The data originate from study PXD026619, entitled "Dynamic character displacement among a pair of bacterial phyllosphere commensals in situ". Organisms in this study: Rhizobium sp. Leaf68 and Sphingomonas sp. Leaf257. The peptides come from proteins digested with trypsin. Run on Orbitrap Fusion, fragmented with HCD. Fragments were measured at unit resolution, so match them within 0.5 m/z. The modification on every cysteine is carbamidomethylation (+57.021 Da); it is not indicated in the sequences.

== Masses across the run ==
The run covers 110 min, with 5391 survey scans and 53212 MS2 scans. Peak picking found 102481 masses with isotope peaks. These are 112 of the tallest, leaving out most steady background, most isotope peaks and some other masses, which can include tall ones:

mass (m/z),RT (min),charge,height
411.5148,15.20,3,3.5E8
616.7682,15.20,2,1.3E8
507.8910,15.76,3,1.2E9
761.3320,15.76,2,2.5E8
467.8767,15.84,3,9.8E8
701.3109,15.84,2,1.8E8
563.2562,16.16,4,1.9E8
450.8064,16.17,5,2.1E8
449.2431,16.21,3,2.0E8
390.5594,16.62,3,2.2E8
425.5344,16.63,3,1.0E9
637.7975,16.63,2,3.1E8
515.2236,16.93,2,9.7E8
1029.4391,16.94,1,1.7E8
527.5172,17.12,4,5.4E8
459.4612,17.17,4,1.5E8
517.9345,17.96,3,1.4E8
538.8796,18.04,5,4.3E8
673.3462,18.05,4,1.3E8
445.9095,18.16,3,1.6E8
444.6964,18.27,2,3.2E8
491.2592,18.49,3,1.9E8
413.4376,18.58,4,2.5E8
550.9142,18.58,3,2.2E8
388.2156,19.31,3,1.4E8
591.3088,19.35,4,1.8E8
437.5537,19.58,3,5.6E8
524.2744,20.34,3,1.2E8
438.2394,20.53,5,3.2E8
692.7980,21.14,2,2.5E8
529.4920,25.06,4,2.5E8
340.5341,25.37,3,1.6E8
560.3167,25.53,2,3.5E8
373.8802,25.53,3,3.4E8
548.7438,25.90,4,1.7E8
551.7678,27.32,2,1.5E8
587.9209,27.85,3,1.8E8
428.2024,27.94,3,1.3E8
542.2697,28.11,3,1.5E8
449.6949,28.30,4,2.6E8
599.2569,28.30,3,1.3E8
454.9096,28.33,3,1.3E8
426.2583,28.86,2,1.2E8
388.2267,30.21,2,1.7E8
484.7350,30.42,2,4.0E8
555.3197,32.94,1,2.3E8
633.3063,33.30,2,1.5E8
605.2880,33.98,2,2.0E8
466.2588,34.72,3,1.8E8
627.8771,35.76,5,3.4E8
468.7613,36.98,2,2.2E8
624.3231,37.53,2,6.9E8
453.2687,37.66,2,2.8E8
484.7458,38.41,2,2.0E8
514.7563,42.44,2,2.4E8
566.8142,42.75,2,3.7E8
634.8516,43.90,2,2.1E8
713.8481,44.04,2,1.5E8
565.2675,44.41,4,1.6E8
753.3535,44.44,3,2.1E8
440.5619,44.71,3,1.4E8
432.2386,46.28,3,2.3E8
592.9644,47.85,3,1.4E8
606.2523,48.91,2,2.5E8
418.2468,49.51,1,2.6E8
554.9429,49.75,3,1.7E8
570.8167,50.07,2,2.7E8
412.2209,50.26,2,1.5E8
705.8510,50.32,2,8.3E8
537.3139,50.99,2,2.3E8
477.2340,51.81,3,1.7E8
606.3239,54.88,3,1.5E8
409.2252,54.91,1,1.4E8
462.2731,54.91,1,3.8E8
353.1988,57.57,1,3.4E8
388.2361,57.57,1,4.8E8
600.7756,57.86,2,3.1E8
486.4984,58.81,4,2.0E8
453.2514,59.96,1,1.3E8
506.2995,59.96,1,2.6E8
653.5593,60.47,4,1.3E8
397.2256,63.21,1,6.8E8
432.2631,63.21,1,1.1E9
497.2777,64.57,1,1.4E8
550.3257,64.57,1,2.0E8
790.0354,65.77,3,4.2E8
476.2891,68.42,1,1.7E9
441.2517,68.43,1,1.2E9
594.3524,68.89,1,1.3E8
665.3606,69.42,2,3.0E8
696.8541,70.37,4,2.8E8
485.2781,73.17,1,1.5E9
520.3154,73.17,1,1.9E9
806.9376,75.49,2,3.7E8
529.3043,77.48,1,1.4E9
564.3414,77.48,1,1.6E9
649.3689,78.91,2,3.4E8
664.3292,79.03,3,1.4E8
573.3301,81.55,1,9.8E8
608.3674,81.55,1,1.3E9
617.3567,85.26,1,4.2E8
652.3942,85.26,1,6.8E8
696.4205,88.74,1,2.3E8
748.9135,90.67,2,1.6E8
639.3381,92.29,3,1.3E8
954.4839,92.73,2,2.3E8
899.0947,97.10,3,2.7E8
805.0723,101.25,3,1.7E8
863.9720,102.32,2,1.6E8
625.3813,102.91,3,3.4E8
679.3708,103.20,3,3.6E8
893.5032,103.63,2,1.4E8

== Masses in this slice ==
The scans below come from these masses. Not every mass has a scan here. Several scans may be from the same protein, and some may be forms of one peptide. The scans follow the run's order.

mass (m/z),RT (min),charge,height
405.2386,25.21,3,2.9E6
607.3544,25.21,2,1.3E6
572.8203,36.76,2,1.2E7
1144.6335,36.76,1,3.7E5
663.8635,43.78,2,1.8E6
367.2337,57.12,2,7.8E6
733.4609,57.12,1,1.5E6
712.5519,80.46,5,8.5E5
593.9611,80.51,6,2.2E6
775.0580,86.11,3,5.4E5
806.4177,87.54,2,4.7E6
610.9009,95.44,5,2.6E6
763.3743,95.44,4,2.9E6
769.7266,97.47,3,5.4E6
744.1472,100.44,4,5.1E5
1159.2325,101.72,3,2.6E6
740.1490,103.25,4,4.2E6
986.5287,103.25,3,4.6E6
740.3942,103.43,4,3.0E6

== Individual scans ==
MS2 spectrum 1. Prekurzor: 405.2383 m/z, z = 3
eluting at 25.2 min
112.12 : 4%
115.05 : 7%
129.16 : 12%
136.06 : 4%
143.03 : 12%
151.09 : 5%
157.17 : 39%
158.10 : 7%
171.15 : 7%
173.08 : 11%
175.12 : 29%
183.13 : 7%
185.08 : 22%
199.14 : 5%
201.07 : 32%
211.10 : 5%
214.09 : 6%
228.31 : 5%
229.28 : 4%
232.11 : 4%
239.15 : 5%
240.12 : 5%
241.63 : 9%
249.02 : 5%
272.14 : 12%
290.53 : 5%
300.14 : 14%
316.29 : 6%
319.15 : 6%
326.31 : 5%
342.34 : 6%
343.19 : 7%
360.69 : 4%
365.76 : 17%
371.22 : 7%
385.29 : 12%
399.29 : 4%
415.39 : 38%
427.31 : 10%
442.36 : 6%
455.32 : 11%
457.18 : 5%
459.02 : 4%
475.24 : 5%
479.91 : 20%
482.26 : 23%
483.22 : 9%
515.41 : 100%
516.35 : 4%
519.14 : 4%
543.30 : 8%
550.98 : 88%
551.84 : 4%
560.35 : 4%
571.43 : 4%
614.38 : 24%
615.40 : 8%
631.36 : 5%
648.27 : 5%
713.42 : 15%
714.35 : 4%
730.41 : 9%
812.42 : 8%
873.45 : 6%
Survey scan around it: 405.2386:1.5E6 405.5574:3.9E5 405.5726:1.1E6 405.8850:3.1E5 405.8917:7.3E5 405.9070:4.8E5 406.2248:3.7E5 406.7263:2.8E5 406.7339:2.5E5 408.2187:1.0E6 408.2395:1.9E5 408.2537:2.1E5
Assignments:
515.41  y9++
550.98  y10++
157.17  a2+
415.39  y7++
175.12  y1+
614.38  y5-NH3+
185.08  b2+
479.91  y8++
365.76  y6++
713.42  y6-NH3+
385.29  b4+
730.41  y6+
543.30  y4-NH3+
615.40  y5-NH3+ isotope
316.29  y5++
631.36  y5+
714.35  y6-NH3+ isotope
560.35  y4+
Top hit: LAAEVVATQRR, 0.99
Source protein: DUF305 domain-containing protein (HKX05_19725, A0A7Y7QZ46, Sphingomonas sanguinis)

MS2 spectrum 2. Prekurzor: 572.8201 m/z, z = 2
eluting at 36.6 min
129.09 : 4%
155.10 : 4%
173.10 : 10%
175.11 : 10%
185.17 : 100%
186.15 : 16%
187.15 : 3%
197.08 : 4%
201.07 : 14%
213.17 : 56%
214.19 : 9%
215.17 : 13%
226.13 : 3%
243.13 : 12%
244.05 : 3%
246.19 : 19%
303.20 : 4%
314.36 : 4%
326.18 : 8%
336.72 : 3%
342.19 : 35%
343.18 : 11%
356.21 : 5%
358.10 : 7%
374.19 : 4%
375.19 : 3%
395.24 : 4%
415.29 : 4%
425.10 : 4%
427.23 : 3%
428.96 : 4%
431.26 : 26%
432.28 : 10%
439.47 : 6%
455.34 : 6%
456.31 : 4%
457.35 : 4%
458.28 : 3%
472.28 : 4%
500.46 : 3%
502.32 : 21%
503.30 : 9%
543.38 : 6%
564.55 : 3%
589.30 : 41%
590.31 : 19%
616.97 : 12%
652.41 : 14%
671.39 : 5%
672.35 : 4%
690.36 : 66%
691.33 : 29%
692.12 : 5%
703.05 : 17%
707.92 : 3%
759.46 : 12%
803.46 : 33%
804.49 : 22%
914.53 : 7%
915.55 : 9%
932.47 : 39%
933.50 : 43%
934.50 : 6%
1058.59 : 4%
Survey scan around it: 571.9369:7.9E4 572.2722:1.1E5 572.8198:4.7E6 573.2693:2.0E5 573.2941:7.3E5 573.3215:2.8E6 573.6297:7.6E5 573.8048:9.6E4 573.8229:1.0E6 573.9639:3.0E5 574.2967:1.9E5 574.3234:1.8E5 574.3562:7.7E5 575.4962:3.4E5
Assignments:
185.17  a2+
690.36  y7+
213.17  b2+
589.30  y6+
932.47  y9+
342.19  b3+
803.46  y8+
691.33  y7+ isotope
431.26  y4+
804.49  y8+ isotope
502.32  y5+
590.31  y6+ isotope
175.11  y1+
432.28  y4+ isotope
915.55  y9-NH3+
503.30  y5+ isotope
914.53  y9-H2O+
455.34  b4+
356.21  y3-H2O+
314.36  a3+
374.19  y3+
303.20  y2+
427.23  a4+
Top hit: VIELTSAGAQR, 0.99
Source protein: Dihydroorotase (N4G62_03350, A0ABU5LMX7, Sphingomonas sanguinis)

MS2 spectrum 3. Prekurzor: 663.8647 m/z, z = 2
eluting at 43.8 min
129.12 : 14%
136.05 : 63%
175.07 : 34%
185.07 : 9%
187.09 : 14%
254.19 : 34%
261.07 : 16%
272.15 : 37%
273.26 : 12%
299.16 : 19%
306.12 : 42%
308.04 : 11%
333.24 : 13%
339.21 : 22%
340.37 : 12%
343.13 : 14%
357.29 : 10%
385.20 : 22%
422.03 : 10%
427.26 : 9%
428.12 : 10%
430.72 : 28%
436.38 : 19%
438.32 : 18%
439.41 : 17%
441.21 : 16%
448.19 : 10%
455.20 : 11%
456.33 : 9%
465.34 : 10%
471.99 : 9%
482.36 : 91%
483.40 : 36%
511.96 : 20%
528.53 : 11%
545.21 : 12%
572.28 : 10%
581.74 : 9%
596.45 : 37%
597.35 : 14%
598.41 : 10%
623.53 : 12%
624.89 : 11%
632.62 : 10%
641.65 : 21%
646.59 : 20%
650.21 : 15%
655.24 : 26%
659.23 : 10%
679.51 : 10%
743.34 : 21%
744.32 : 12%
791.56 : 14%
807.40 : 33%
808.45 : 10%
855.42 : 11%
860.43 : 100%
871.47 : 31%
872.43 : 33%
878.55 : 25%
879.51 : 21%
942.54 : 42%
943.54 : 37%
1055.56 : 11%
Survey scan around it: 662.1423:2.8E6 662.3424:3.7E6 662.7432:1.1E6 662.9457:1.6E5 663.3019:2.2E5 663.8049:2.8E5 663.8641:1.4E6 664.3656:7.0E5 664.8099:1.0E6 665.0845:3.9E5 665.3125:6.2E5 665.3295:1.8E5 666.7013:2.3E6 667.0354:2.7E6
Assignments:
482.36  y4+
942.54  y8+
272.15  b3+
596.45  y5+
483.40  y4+ isotope
254.19  b3-H2O+
175.07  y1+
871.47  y7+
385.20  y3+ or b4+
743.34  y6+
436.38  y7++
438.32  b5-H2O+
597.35  y5+ isotope
744.32  y6+ isotope
1055.56  y9+
528.53  y9++
465.34  y4-NH3+
357.29  a4+
471.99  y8++
Top hit: LGTLAQM[Oxidation]NPPIR, 0.99
Source protein: Dihydroorotase (N4G62_03350, A0ABU5LMX7, Sphingomonas sanguinis)

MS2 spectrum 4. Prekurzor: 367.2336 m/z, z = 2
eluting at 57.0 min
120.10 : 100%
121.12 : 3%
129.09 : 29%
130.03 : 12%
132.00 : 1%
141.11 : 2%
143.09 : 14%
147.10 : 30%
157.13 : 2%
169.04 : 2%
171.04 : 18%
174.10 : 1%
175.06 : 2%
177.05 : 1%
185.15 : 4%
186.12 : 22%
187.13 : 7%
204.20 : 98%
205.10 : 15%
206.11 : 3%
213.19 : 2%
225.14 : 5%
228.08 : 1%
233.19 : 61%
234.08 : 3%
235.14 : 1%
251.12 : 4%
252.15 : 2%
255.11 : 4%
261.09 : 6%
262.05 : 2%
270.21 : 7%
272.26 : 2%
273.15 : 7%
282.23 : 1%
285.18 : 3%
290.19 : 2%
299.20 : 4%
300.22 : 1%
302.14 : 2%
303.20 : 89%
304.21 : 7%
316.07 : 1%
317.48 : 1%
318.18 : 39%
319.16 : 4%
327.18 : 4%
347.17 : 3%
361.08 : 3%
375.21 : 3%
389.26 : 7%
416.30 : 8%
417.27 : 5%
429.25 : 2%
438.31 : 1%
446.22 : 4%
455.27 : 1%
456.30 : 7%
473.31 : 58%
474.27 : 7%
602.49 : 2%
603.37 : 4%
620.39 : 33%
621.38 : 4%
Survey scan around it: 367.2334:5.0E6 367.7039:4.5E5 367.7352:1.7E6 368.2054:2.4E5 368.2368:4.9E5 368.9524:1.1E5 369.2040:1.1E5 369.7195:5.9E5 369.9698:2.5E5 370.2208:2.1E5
Assignments:
120.10  imm(F)
204.20  y2+
303.20  y3+
233.19  a2+
473.31  y5+
318.18  b3+
620.39  y6+
147.10  y1+
129.09  y1-H2O+
186.12  y2-H2O+
416.30  y4+
456.30  y5-NH3+
474.27  y5+ isotope
261.09  b2+
603.37  y6-NH3+
621.38  y6+ isotope
285.18  y3-H2O+
Top hit: IFGIVGK, 0.99
Source protein: Dihydroorotase (N4G62_03350, A0ABU5LMX7, Sphingomonas sanguinis)

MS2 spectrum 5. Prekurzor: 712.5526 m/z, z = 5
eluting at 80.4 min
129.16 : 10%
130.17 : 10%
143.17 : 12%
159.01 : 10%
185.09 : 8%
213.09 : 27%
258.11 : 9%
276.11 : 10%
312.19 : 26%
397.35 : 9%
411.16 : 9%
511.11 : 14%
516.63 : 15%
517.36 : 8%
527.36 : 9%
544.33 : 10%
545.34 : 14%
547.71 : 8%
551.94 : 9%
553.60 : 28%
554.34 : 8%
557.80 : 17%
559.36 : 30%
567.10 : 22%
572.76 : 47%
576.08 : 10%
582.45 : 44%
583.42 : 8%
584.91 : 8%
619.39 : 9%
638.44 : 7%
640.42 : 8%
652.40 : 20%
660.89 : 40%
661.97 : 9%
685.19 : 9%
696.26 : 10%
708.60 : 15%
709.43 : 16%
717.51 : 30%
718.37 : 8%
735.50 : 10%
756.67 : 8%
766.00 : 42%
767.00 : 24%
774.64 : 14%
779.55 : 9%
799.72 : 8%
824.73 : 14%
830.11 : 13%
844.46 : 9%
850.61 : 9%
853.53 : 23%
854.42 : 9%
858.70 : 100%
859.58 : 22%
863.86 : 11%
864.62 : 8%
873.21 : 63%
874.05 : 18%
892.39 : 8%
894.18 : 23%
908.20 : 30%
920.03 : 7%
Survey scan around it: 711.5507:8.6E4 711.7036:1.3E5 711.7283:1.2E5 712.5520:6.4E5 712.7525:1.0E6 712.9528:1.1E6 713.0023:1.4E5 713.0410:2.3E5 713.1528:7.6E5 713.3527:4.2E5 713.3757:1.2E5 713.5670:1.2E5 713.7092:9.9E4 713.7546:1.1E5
Assignments:
858.70  b15++
873.21  y16++
582.45  y16+++
766.00  b13++ or b21+++
660.89  y12++
559.36  b10++
717.51  y13++
908.20  b16++
853.53  y7+
652.40  b11++
830.11  b14++
129.16  y1-H2O+
159.01  imm(W)
276.11  y2+
854.42  y7+ isotope
258.11  y2-H2O+
619.39  y5+
Top hit: SGAHRDGLWHWLNQGVPDVIGSDHAPHTLEEK, 0.99
Source protein: Dihydroorotase (N4G62_03350, A0ABU5LMX7, Sphingomonas sanguinis)

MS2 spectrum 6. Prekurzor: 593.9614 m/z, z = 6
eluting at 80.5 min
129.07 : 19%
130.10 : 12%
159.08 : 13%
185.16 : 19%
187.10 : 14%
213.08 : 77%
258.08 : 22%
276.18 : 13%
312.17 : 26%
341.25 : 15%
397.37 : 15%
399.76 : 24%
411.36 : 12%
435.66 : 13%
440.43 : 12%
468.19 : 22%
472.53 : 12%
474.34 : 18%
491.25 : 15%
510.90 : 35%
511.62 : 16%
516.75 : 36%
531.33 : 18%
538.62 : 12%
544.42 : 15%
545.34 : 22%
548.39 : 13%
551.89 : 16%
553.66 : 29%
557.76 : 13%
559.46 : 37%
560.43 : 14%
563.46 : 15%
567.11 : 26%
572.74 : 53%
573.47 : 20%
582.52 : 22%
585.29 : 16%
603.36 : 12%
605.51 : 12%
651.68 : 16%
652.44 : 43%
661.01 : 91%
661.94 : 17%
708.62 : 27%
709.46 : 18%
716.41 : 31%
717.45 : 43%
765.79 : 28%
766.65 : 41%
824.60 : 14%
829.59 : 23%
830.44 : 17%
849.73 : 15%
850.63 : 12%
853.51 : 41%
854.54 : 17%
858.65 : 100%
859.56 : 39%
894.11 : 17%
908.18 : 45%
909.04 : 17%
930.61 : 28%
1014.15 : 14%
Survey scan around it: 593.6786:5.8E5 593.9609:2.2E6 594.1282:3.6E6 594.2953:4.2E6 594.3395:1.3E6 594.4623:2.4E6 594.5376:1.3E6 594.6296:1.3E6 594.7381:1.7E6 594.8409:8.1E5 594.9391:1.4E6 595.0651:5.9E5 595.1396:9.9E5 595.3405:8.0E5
The same neutral mass as scan 5, at another charge and at about the same time. Shared peaks include scan 5's b11++, b15++, b16++, y2+, y7+, y12++, y13++ and y16+++.
Assignments:
858.65  b15++
661.01  y12++
908.18  b16++
717.45  y13++
652.44  b11++
853.51  y7+
559.46  b10++
582.52  y16+++
258.08  y2-H2O+
129.07  y1-H2O+
531.33  y9++
854.54  y7+ isotope
341.25  b7++
1014.15  b18++
824.60  y15++
159.08  imm(W)
276.18  y2+
Top hit: SGAHRDGLWHWLNQGVPDVIGSDHAPHTLEEK, 0.99
Source protein: Dihydroorotase (N4G62_03350, A0ABU5LMX7, Sphingomonas sanguinis)

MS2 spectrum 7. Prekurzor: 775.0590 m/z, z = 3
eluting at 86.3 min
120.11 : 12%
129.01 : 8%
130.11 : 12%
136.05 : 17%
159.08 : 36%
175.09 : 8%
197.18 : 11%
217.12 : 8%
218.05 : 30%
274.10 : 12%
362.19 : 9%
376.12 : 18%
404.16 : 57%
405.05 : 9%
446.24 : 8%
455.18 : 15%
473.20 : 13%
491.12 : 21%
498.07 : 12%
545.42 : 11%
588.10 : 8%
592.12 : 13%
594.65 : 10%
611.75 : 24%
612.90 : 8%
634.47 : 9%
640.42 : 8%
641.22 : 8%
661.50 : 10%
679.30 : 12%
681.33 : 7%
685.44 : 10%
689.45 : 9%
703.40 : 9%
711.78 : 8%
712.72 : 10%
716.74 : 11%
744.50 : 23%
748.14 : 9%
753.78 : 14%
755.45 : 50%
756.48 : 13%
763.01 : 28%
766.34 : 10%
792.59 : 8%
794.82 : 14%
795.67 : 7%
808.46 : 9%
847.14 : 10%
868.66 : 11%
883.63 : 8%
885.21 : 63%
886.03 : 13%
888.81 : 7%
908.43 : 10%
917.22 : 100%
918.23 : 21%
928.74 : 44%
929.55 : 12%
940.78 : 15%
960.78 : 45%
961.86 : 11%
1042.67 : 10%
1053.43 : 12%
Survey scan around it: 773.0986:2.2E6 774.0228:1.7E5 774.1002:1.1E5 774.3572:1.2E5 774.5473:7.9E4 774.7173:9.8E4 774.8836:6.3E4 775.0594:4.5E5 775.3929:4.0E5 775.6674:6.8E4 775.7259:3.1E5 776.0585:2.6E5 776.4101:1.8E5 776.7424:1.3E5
Assignments:
917.22  y17++
404.16  b3+
755.45  y7+
960.78  y18++
159.08  imm(W)
218.05  b2+
744.50  y14++
491.12  b4+
376.12  a3+
794.82  y15++
756.48  y7+ isotope
473.20  b4-H2O+
274.10  y2+
120.11  imm(F)
1053.43  y19++
868.66  y16++
545.42  y5+
405.05  b3+ isotope
175.09  y1+
640.42  y6-H2O+
711.78  b13-H2O++
883.63  y8+
Top hit: CGWSPFTGM[Oxidation]ELTGKPIGTIVR, 0.99
Source protein: Dihydroorotase (N4G62_03350, A0ABU5LMX7, Sphingomonas sanguinis)

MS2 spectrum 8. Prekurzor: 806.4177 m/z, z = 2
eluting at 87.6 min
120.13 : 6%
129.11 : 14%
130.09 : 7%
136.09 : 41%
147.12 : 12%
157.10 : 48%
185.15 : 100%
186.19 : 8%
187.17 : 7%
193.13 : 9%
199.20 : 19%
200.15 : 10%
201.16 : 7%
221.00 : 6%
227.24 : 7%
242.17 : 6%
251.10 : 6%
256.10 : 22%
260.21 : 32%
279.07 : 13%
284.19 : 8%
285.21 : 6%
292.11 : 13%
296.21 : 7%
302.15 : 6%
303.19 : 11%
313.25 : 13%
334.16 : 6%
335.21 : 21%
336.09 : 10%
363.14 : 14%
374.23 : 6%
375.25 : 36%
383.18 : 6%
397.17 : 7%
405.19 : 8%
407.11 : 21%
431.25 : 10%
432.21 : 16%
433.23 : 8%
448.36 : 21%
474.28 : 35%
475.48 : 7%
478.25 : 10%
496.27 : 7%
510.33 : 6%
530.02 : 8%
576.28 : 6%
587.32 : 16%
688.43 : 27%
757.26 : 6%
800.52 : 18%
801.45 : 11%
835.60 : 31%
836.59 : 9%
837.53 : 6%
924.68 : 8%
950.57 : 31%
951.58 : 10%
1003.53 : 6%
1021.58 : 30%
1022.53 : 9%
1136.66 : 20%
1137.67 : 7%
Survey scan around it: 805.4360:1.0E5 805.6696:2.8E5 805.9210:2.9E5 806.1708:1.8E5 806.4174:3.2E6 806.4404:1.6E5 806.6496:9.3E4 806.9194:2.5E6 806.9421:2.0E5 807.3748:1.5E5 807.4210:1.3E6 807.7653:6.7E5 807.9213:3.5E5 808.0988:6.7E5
Assignments:
185.15  b2+
157.10  a2+
136.09  imm(Y)
375.25  y3+
474.28  y4+
260.21  y2+
835.60  y7+
950.57  y8+
1021.58  y9+
688.43  y6+
256.10  b3+
448.36  a5+
1136.66  y10+
587.32  y5+
129.11  y1-H2O+
313.25  b4+
147.12  y1+
951.58  y8+ isotope
1022.53  y9+ isotope
836.59  y7+ isotope
1137.67  y10+ isotope
475.48  y4+ isotope
296.21  b4-NH3+
120.13  imm(F)
242.17  y2-H2O+
1003.53  y9-H2O+
Top hit: IAAGYDADFTIVDLK, 0.99
Source protein: Dihydroorotase (N4G62_03350, A0ABU5LMX7, Sphingomonas sanguinis)

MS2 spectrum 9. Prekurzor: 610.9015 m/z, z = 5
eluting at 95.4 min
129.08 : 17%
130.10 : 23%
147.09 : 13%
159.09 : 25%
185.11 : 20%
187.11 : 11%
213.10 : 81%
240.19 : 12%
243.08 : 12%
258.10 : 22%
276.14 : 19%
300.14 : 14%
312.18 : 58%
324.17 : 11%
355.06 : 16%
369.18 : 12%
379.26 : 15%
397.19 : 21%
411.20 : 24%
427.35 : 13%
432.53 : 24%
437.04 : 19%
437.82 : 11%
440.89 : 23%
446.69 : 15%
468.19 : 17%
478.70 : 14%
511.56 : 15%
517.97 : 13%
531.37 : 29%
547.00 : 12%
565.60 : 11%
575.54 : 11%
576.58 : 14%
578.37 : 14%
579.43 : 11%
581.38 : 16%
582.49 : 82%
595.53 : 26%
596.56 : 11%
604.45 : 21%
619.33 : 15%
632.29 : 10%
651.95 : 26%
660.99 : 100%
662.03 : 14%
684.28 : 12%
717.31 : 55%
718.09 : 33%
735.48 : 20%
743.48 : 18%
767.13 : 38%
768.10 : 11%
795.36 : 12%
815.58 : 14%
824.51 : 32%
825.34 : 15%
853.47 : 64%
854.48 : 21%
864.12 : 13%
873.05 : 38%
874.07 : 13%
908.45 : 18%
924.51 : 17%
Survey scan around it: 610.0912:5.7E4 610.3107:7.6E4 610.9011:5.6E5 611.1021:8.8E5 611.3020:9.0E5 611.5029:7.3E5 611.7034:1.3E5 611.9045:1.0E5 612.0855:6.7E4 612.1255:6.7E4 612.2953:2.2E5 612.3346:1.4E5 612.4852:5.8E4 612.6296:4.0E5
Relative to scan 6, this peptide measures about 508.25 Da lighter. Shared peaks include scan 6's y2+, y7+, y12++, y13++, y15++ and y16+++. Moved by the same mass, divided by the ion's charge: scan 6's b15++ to 604.45 (b10++ here).
Assignments:
660.99  y12++
582.49  y16+++
853.47  y7+
717.31  y13++
767.13  y14++
873.05  y16++
824.51  y15++
159.09  imm(W)
258.10  a3+ or y2-H2O+
604.45  b10++
854.48  y7+ isotope
276.14  y2+
908.45  b7+
129.08  y1-H2O+
924.51  y8+
619.33  y5+
427.35  y7++
147.09  y1+
795.36  b6+
Top hit: DGLWHWLNQGVPDVIGSDHAPHTLEEK, 0.99
Source protein: Dihydroorotase (N4G62_03350, A0ABU5LMX7, Sphingomonas sanguinis)

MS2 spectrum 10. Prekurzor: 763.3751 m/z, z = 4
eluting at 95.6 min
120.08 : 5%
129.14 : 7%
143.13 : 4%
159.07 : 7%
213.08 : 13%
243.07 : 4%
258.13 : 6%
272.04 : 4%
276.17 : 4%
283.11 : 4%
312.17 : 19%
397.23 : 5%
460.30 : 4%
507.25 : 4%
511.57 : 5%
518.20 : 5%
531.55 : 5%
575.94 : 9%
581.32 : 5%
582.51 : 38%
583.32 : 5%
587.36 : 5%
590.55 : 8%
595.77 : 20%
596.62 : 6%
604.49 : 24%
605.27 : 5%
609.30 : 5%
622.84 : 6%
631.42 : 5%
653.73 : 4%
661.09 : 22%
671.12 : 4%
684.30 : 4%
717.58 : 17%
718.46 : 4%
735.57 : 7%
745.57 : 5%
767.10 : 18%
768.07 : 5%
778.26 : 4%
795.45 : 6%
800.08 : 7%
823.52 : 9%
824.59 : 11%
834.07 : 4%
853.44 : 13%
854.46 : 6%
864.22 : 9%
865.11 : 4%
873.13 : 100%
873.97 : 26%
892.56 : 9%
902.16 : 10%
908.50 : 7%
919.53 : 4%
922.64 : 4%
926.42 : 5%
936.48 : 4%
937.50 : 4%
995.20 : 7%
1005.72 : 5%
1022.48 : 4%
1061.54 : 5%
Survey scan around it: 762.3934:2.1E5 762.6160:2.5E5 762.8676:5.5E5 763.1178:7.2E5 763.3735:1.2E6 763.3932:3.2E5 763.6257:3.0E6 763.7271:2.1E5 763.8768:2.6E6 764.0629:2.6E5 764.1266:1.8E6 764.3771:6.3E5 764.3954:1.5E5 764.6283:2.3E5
The same neutral mass as scan 9, in a different charge state and at about the same time. The peaks in common include that scan's y2+, y7+, y12++, y13++, y14++, y15++, y16++ and y16+++.
Assignments:
873.13  y16++
582.51  y16+++
604.49  b10++
661.09  y12++
767.10  y14++
717.58  y13++
853.44  y7+
824.59  y15++
575.94  b9++
864.22  y16-H2O++
908.50  b7+
159.07  imm(W)
129.14  y1-H2O+
795.45  b6+
854.46  y7+ isotope
518.20  y4+
1061.54  y9+
609.30  b5+
1022.48  b8+
276.17  y2+
Top hit: DGLWHWLNQGVPDVIGSDHAPHTLEEK, 0.99
Source protein: Dihydroorotase (N4G62_03350, A0ABU5LMX7, Sphingomonas sanguinis)

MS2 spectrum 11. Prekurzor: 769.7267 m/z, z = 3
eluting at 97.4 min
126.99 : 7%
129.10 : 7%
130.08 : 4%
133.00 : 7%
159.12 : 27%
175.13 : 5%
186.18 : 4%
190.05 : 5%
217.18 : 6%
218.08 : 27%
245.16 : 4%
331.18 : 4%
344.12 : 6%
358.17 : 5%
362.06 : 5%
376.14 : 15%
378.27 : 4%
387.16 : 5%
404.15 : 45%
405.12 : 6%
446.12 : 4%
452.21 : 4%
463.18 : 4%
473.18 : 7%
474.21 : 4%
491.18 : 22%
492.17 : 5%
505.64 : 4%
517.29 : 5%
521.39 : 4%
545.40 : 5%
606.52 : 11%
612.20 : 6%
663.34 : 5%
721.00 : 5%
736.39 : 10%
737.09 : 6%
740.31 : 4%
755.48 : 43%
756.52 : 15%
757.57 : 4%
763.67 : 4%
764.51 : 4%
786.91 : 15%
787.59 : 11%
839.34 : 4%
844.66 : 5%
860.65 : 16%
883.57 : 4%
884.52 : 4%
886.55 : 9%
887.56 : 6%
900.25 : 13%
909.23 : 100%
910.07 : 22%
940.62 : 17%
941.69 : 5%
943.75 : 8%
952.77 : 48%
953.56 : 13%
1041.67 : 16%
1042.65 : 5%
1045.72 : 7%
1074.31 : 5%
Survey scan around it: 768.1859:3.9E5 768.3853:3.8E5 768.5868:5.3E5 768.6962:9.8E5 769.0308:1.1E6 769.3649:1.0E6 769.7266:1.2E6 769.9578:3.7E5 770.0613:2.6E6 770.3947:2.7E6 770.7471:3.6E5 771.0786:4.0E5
Against scan 7, the neutral mass is about 16.00 Da lighter. The peaks in common include scan 7's b2+, b3+, b4+, y1+, y5+, y7+ and y8+. Moved by the same mass, divided by the ion's charge: that scan's y14++ to 736.39, y15++ to 786.91, y16++ to 860.65, y17++ to 909.23, y18++ to 952.77.
Assignments:
909.23  y17++
952.77  y18++
404.15  b3+
755.48  y7+
218.08  b2+
159.12  imm(W)
491.18  b4+
940.62  y9+
860.65  y16++
1041.67  y10+
786.91  y15++
376.14  a3+
756.52  y7+ isotope
900.25  y17-H2O++
606.52  y17+++
736.39  y14++
133.00  a1+
473.18  b4-H2O+
1045.72  y19++
405.12  b3+ isotope
175.13  y1+
545.40  y5+
1042.65  y10+ isotope
492.17  b4+ isotope
941.69  y9+ isotope
190.05  a2+
1074.31  y20++
883.57  y8+
378.27  y7++
521.39  y10++
463.18  a4+
Top hit: CGWSPFTGMELTGKPIGTIVR, 0.99
Source protein: Dihydroorotase (N4G62_03350, A0ABU5LMX7, Sphingomonas sanguinis)

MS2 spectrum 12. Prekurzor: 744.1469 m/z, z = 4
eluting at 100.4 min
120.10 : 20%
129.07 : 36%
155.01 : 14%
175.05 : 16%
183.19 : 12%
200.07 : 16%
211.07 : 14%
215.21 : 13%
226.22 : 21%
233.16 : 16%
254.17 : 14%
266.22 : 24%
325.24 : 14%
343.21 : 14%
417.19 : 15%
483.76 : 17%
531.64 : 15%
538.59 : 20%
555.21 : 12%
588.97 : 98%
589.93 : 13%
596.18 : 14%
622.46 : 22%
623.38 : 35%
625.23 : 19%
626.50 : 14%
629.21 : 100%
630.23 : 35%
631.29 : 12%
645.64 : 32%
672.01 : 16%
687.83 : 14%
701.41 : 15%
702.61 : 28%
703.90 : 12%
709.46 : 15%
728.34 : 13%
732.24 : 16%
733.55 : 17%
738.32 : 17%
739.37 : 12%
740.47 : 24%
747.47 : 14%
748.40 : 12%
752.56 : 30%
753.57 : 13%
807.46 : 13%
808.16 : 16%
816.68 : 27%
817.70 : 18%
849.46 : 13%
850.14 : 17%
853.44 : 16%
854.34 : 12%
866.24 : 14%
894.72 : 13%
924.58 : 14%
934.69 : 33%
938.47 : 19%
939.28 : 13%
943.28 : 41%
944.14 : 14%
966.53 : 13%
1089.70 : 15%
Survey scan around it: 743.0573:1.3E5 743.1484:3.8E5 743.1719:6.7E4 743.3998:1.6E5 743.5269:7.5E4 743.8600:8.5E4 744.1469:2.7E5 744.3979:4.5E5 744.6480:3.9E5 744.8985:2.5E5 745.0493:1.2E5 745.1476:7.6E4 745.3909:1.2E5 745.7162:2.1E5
Assignments:
629.21  y18+++
588.97  y11++
943.28  y18++
645.64  y12++
752.56  y14++
816.68  y15++
740.47  y7+
622.46  b13++
625.23  y6+
672.01  b14++
853.44  y8+
200.07  b2+
175.05  y1+
417.19  y4+
701.41  b7+
1089.70  b11+
866.24  y16++
894.72  y17++
966.53  y9+
183.19  b2-NH3+
Top hit: AKPYPGSPSGM[Oxidation]PGVQTLLPLLLDHAANGR, 0.98
Source protein: Dihydroorotase (N4G62_03350, A0ABU5LMX7, Sphingomonas sanguinis)

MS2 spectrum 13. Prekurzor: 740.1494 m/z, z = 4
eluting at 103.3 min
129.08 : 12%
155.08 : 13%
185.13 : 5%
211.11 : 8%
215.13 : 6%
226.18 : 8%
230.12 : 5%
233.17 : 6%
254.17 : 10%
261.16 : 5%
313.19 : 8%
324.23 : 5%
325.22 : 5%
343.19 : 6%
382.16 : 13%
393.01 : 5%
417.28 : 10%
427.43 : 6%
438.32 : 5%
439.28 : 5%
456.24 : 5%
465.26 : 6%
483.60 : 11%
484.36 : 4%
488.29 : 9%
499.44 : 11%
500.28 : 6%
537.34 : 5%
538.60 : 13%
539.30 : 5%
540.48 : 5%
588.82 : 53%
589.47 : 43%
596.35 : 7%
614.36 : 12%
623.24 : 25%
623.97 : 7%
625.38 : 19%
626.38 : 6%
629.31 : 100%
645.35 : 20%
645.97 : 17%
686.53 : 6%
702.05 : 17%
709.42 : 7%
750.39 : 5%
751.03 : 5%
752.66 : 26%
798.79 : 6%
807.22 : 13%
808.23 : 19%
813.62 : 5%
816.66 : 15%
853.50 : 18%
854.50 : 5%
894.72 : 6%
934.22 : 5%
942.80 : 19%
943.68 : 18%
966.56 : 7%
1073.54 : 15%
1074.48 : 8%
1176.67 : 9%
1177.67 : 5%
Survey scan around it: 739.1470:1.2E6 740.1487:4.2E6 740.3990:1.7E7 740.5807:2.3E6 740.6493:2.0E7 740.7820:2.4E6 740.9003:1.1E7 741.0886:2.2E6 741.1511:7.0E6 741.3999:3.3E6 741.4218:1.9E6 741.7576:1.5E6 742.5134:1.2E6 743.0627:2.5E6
Against scan 12, this peptide measures about 15.99 Da lighter. Recurring here: that scan's y8+, y9+, y11++, y12++, y14++, y15++, y17++ and y18+++. Shifted by that mass: scan 12's b11+ to 1073.54.
Assignments:
629.31  y18+++
588.82  y11++
752.66  y14++
645.35  y12++
625.38  y6+
853.50  y8+
702.05  y13++
816.66  y15++
1073.54  b11+
614.36  b6+
417.28  y4+
488.29  y5+
1176.67  y11+
313.19  y6++
1074.48  b11+ isotope
596.35  b6-H2O+
966.56  y9+
894.72  y17++
626.38  y6+ isotope
427.43  y8++
215.13  y2-NH3+
934.22  y18-H2O++
1177.67  y11+ isotope
854.50  y8+ isotope
537.34  b11++
539.30  b5-H2O+
Top hit: AKPYPGSPSGMPGVQTLLPLLLDHAANGR, 0.99
Source protein: Dihydroorotase (N4G62_03350, A0ABU5LMX7, Sphingomonas sanguinis)

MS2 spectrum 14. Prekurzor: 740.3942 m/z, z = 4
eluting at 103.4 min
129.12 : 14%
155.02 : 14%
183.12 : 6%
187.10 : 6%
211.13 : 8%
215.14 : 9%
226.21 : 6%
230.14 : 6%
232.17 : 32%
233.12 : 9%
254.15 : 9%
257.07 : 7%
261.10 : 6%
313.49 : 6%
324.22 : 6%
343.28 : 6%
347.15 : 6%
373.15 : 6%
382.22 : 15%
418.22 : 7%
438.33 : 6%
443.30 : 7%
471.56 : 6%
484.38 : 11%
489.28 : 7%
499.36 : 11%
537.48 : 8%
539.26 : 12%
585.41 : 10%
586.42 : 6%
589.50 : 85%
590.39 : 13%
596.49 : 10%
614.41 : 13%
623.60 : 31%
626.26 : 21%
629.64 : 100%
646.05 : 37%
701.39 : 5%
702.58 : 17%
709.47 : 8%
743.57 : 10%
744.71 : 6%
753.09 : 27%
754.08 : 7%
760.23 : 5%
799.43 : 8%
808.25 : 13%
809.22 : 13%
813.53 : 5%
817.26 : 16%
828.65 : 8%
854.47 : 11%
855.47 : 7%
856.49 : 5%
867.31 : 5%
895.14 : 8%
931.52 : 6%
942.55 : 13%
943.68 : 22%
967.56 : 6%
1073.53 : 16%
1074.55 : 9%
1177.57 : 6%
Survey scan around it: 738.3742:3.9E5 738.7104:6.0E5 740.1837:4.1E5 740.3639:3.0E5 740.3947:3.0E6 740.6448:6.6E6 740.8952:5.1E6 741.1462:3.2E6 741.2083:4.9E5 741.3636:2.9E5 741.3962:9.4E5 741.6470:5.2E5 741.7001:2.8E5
Relative to scan 13, this peptide measures about 0.98 Da heavier. Recurring here: that scan's b6+, b11+, b11++, y14++, y17++ and y18+++.
Assignments:
629.64  y18+++
589.50  y11++
646.05  y12++
232.17  y2+
623.60  y18-H2O+++
753.09  y14++
943.68  y18++
626.26  y6+
702.58  y13++
1073.53  b11+
817.26  y15++
614.41  b6+
942.55  b10+
539.26  b5-H2O+ or y15-H2O+++
854.47  y8+
484.38  y9++
1074.55  b11+ isotope
215.14  y2-NH3+
895.14  y17++
537.48  b11++
418.22  y4+
489.28  y5+
855.47  y8+ isotope
967.56  y9+
1177.57  y11+
183.12  b2-NH3+
347.15  y3+
701.39  b7+
Top hit: AKPYPGSPSGMPGVQTLLPLLLDHAAN[Deamidated]GR, 0.98
Source protein: Dihydroorotase (N4G62_03350, A0ABU5LMX7, Sphingomonas sanguinis)

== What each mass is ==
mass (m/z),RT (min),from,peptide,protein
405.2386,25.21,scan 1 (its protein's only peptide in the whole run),LAAEVVATQRR,DUF305 domain-containing protein (A0A7Y7QZ46) (rests on one peptide)
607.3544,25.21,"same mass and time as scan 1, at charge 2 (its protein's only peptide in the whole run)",LAAEVVATQRR,DUF305 domain-containing protein (A0A7Y7QZ46) (rests on one peptide)
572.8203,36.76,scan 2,VIELTSAGAQR,Dihydroorotase (A0ABU5LMX7)
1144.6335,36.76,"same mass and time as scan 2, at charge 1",VIELTSAGAQR,Dihydroorotase (A0ABU5LMX7)
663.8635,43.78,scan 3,LGTLAQM[Oxidation]NPPIR,Dihydroorotase (A0ABU5LMX7)
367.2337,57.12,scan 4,IFGIVGK,Dihydroorotase (A0ABU5LMX7)
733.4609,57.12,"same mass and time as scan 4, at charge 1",IFGIVGK,Dihydroorotase (A0ABU5LMX7)
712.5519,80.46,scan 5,SGAHRDGLWHWLNQGVPDVIGSDHAPHTLEEK,Dihydroorotase (A0ABU5LMX7)
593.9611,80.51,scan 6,SGAHRDGLWHWLNQGVPDVIGSDHAPHTLEEK,Dihydroorotase (A0ABU5LMX7)
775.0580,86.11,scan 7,CGWSPFTGM[Oxidation]ELTGKPIGTIVR,Dihydroorotase (A0ABU5LMX7)
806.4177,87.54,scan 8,IAAGYDADFTIVDLK,Dihydroorotase (A0ABU5LMX7)
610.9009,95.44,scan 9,DGLWHWLNQGVPDVIGSDHAPHTLEEK,Dihydroorotase (A0ABU5LMX7)
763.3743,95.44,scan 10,DGLWHWLNQGVPDVIGSDHAPHTLEEK,Dihydroorotase (A0ABU5LMX7)
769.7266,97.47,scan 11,CGWSPFTGMELTGKPIGTIVR,Dihydroorotase (A0ABU5LMX7)
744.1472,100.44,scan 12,AKPYPGSPSGM[Oxidation]PGVQTLLPLLLDHAANGR,Dihydroorotase (A0ABU5LMX7)
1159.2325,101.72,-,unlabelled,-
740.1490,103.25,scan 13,AKPYPGSPSGMPGVQTLLPLLLDHAANGR,Dihydroorotase (A0ABU5LMX7)
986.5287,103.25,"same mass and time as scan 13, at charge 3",AKPYPGSPSGMPGVQTLLPLLLDHAANGR,Dihydroorotase (A0ABU5LMX7)
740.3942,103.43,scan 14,AKPYPGSPSGMPGVQTLLPLLLDHAAN[Deamidated]GR,Dihydroorotase (A0ABU5LMX7)

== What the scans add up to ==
- Scans 2, 3, 4, 5, 6, 7, 8, 9, 10, 11, 12, 13 and 14: 8 peptides of Dihydroorotase (N4G62_03350, A0ABU5LMX7, Sphingomonas sanguinis). These scans cover residues 266-338, 344-361, 364-378 and 392-412 of its 439 residues.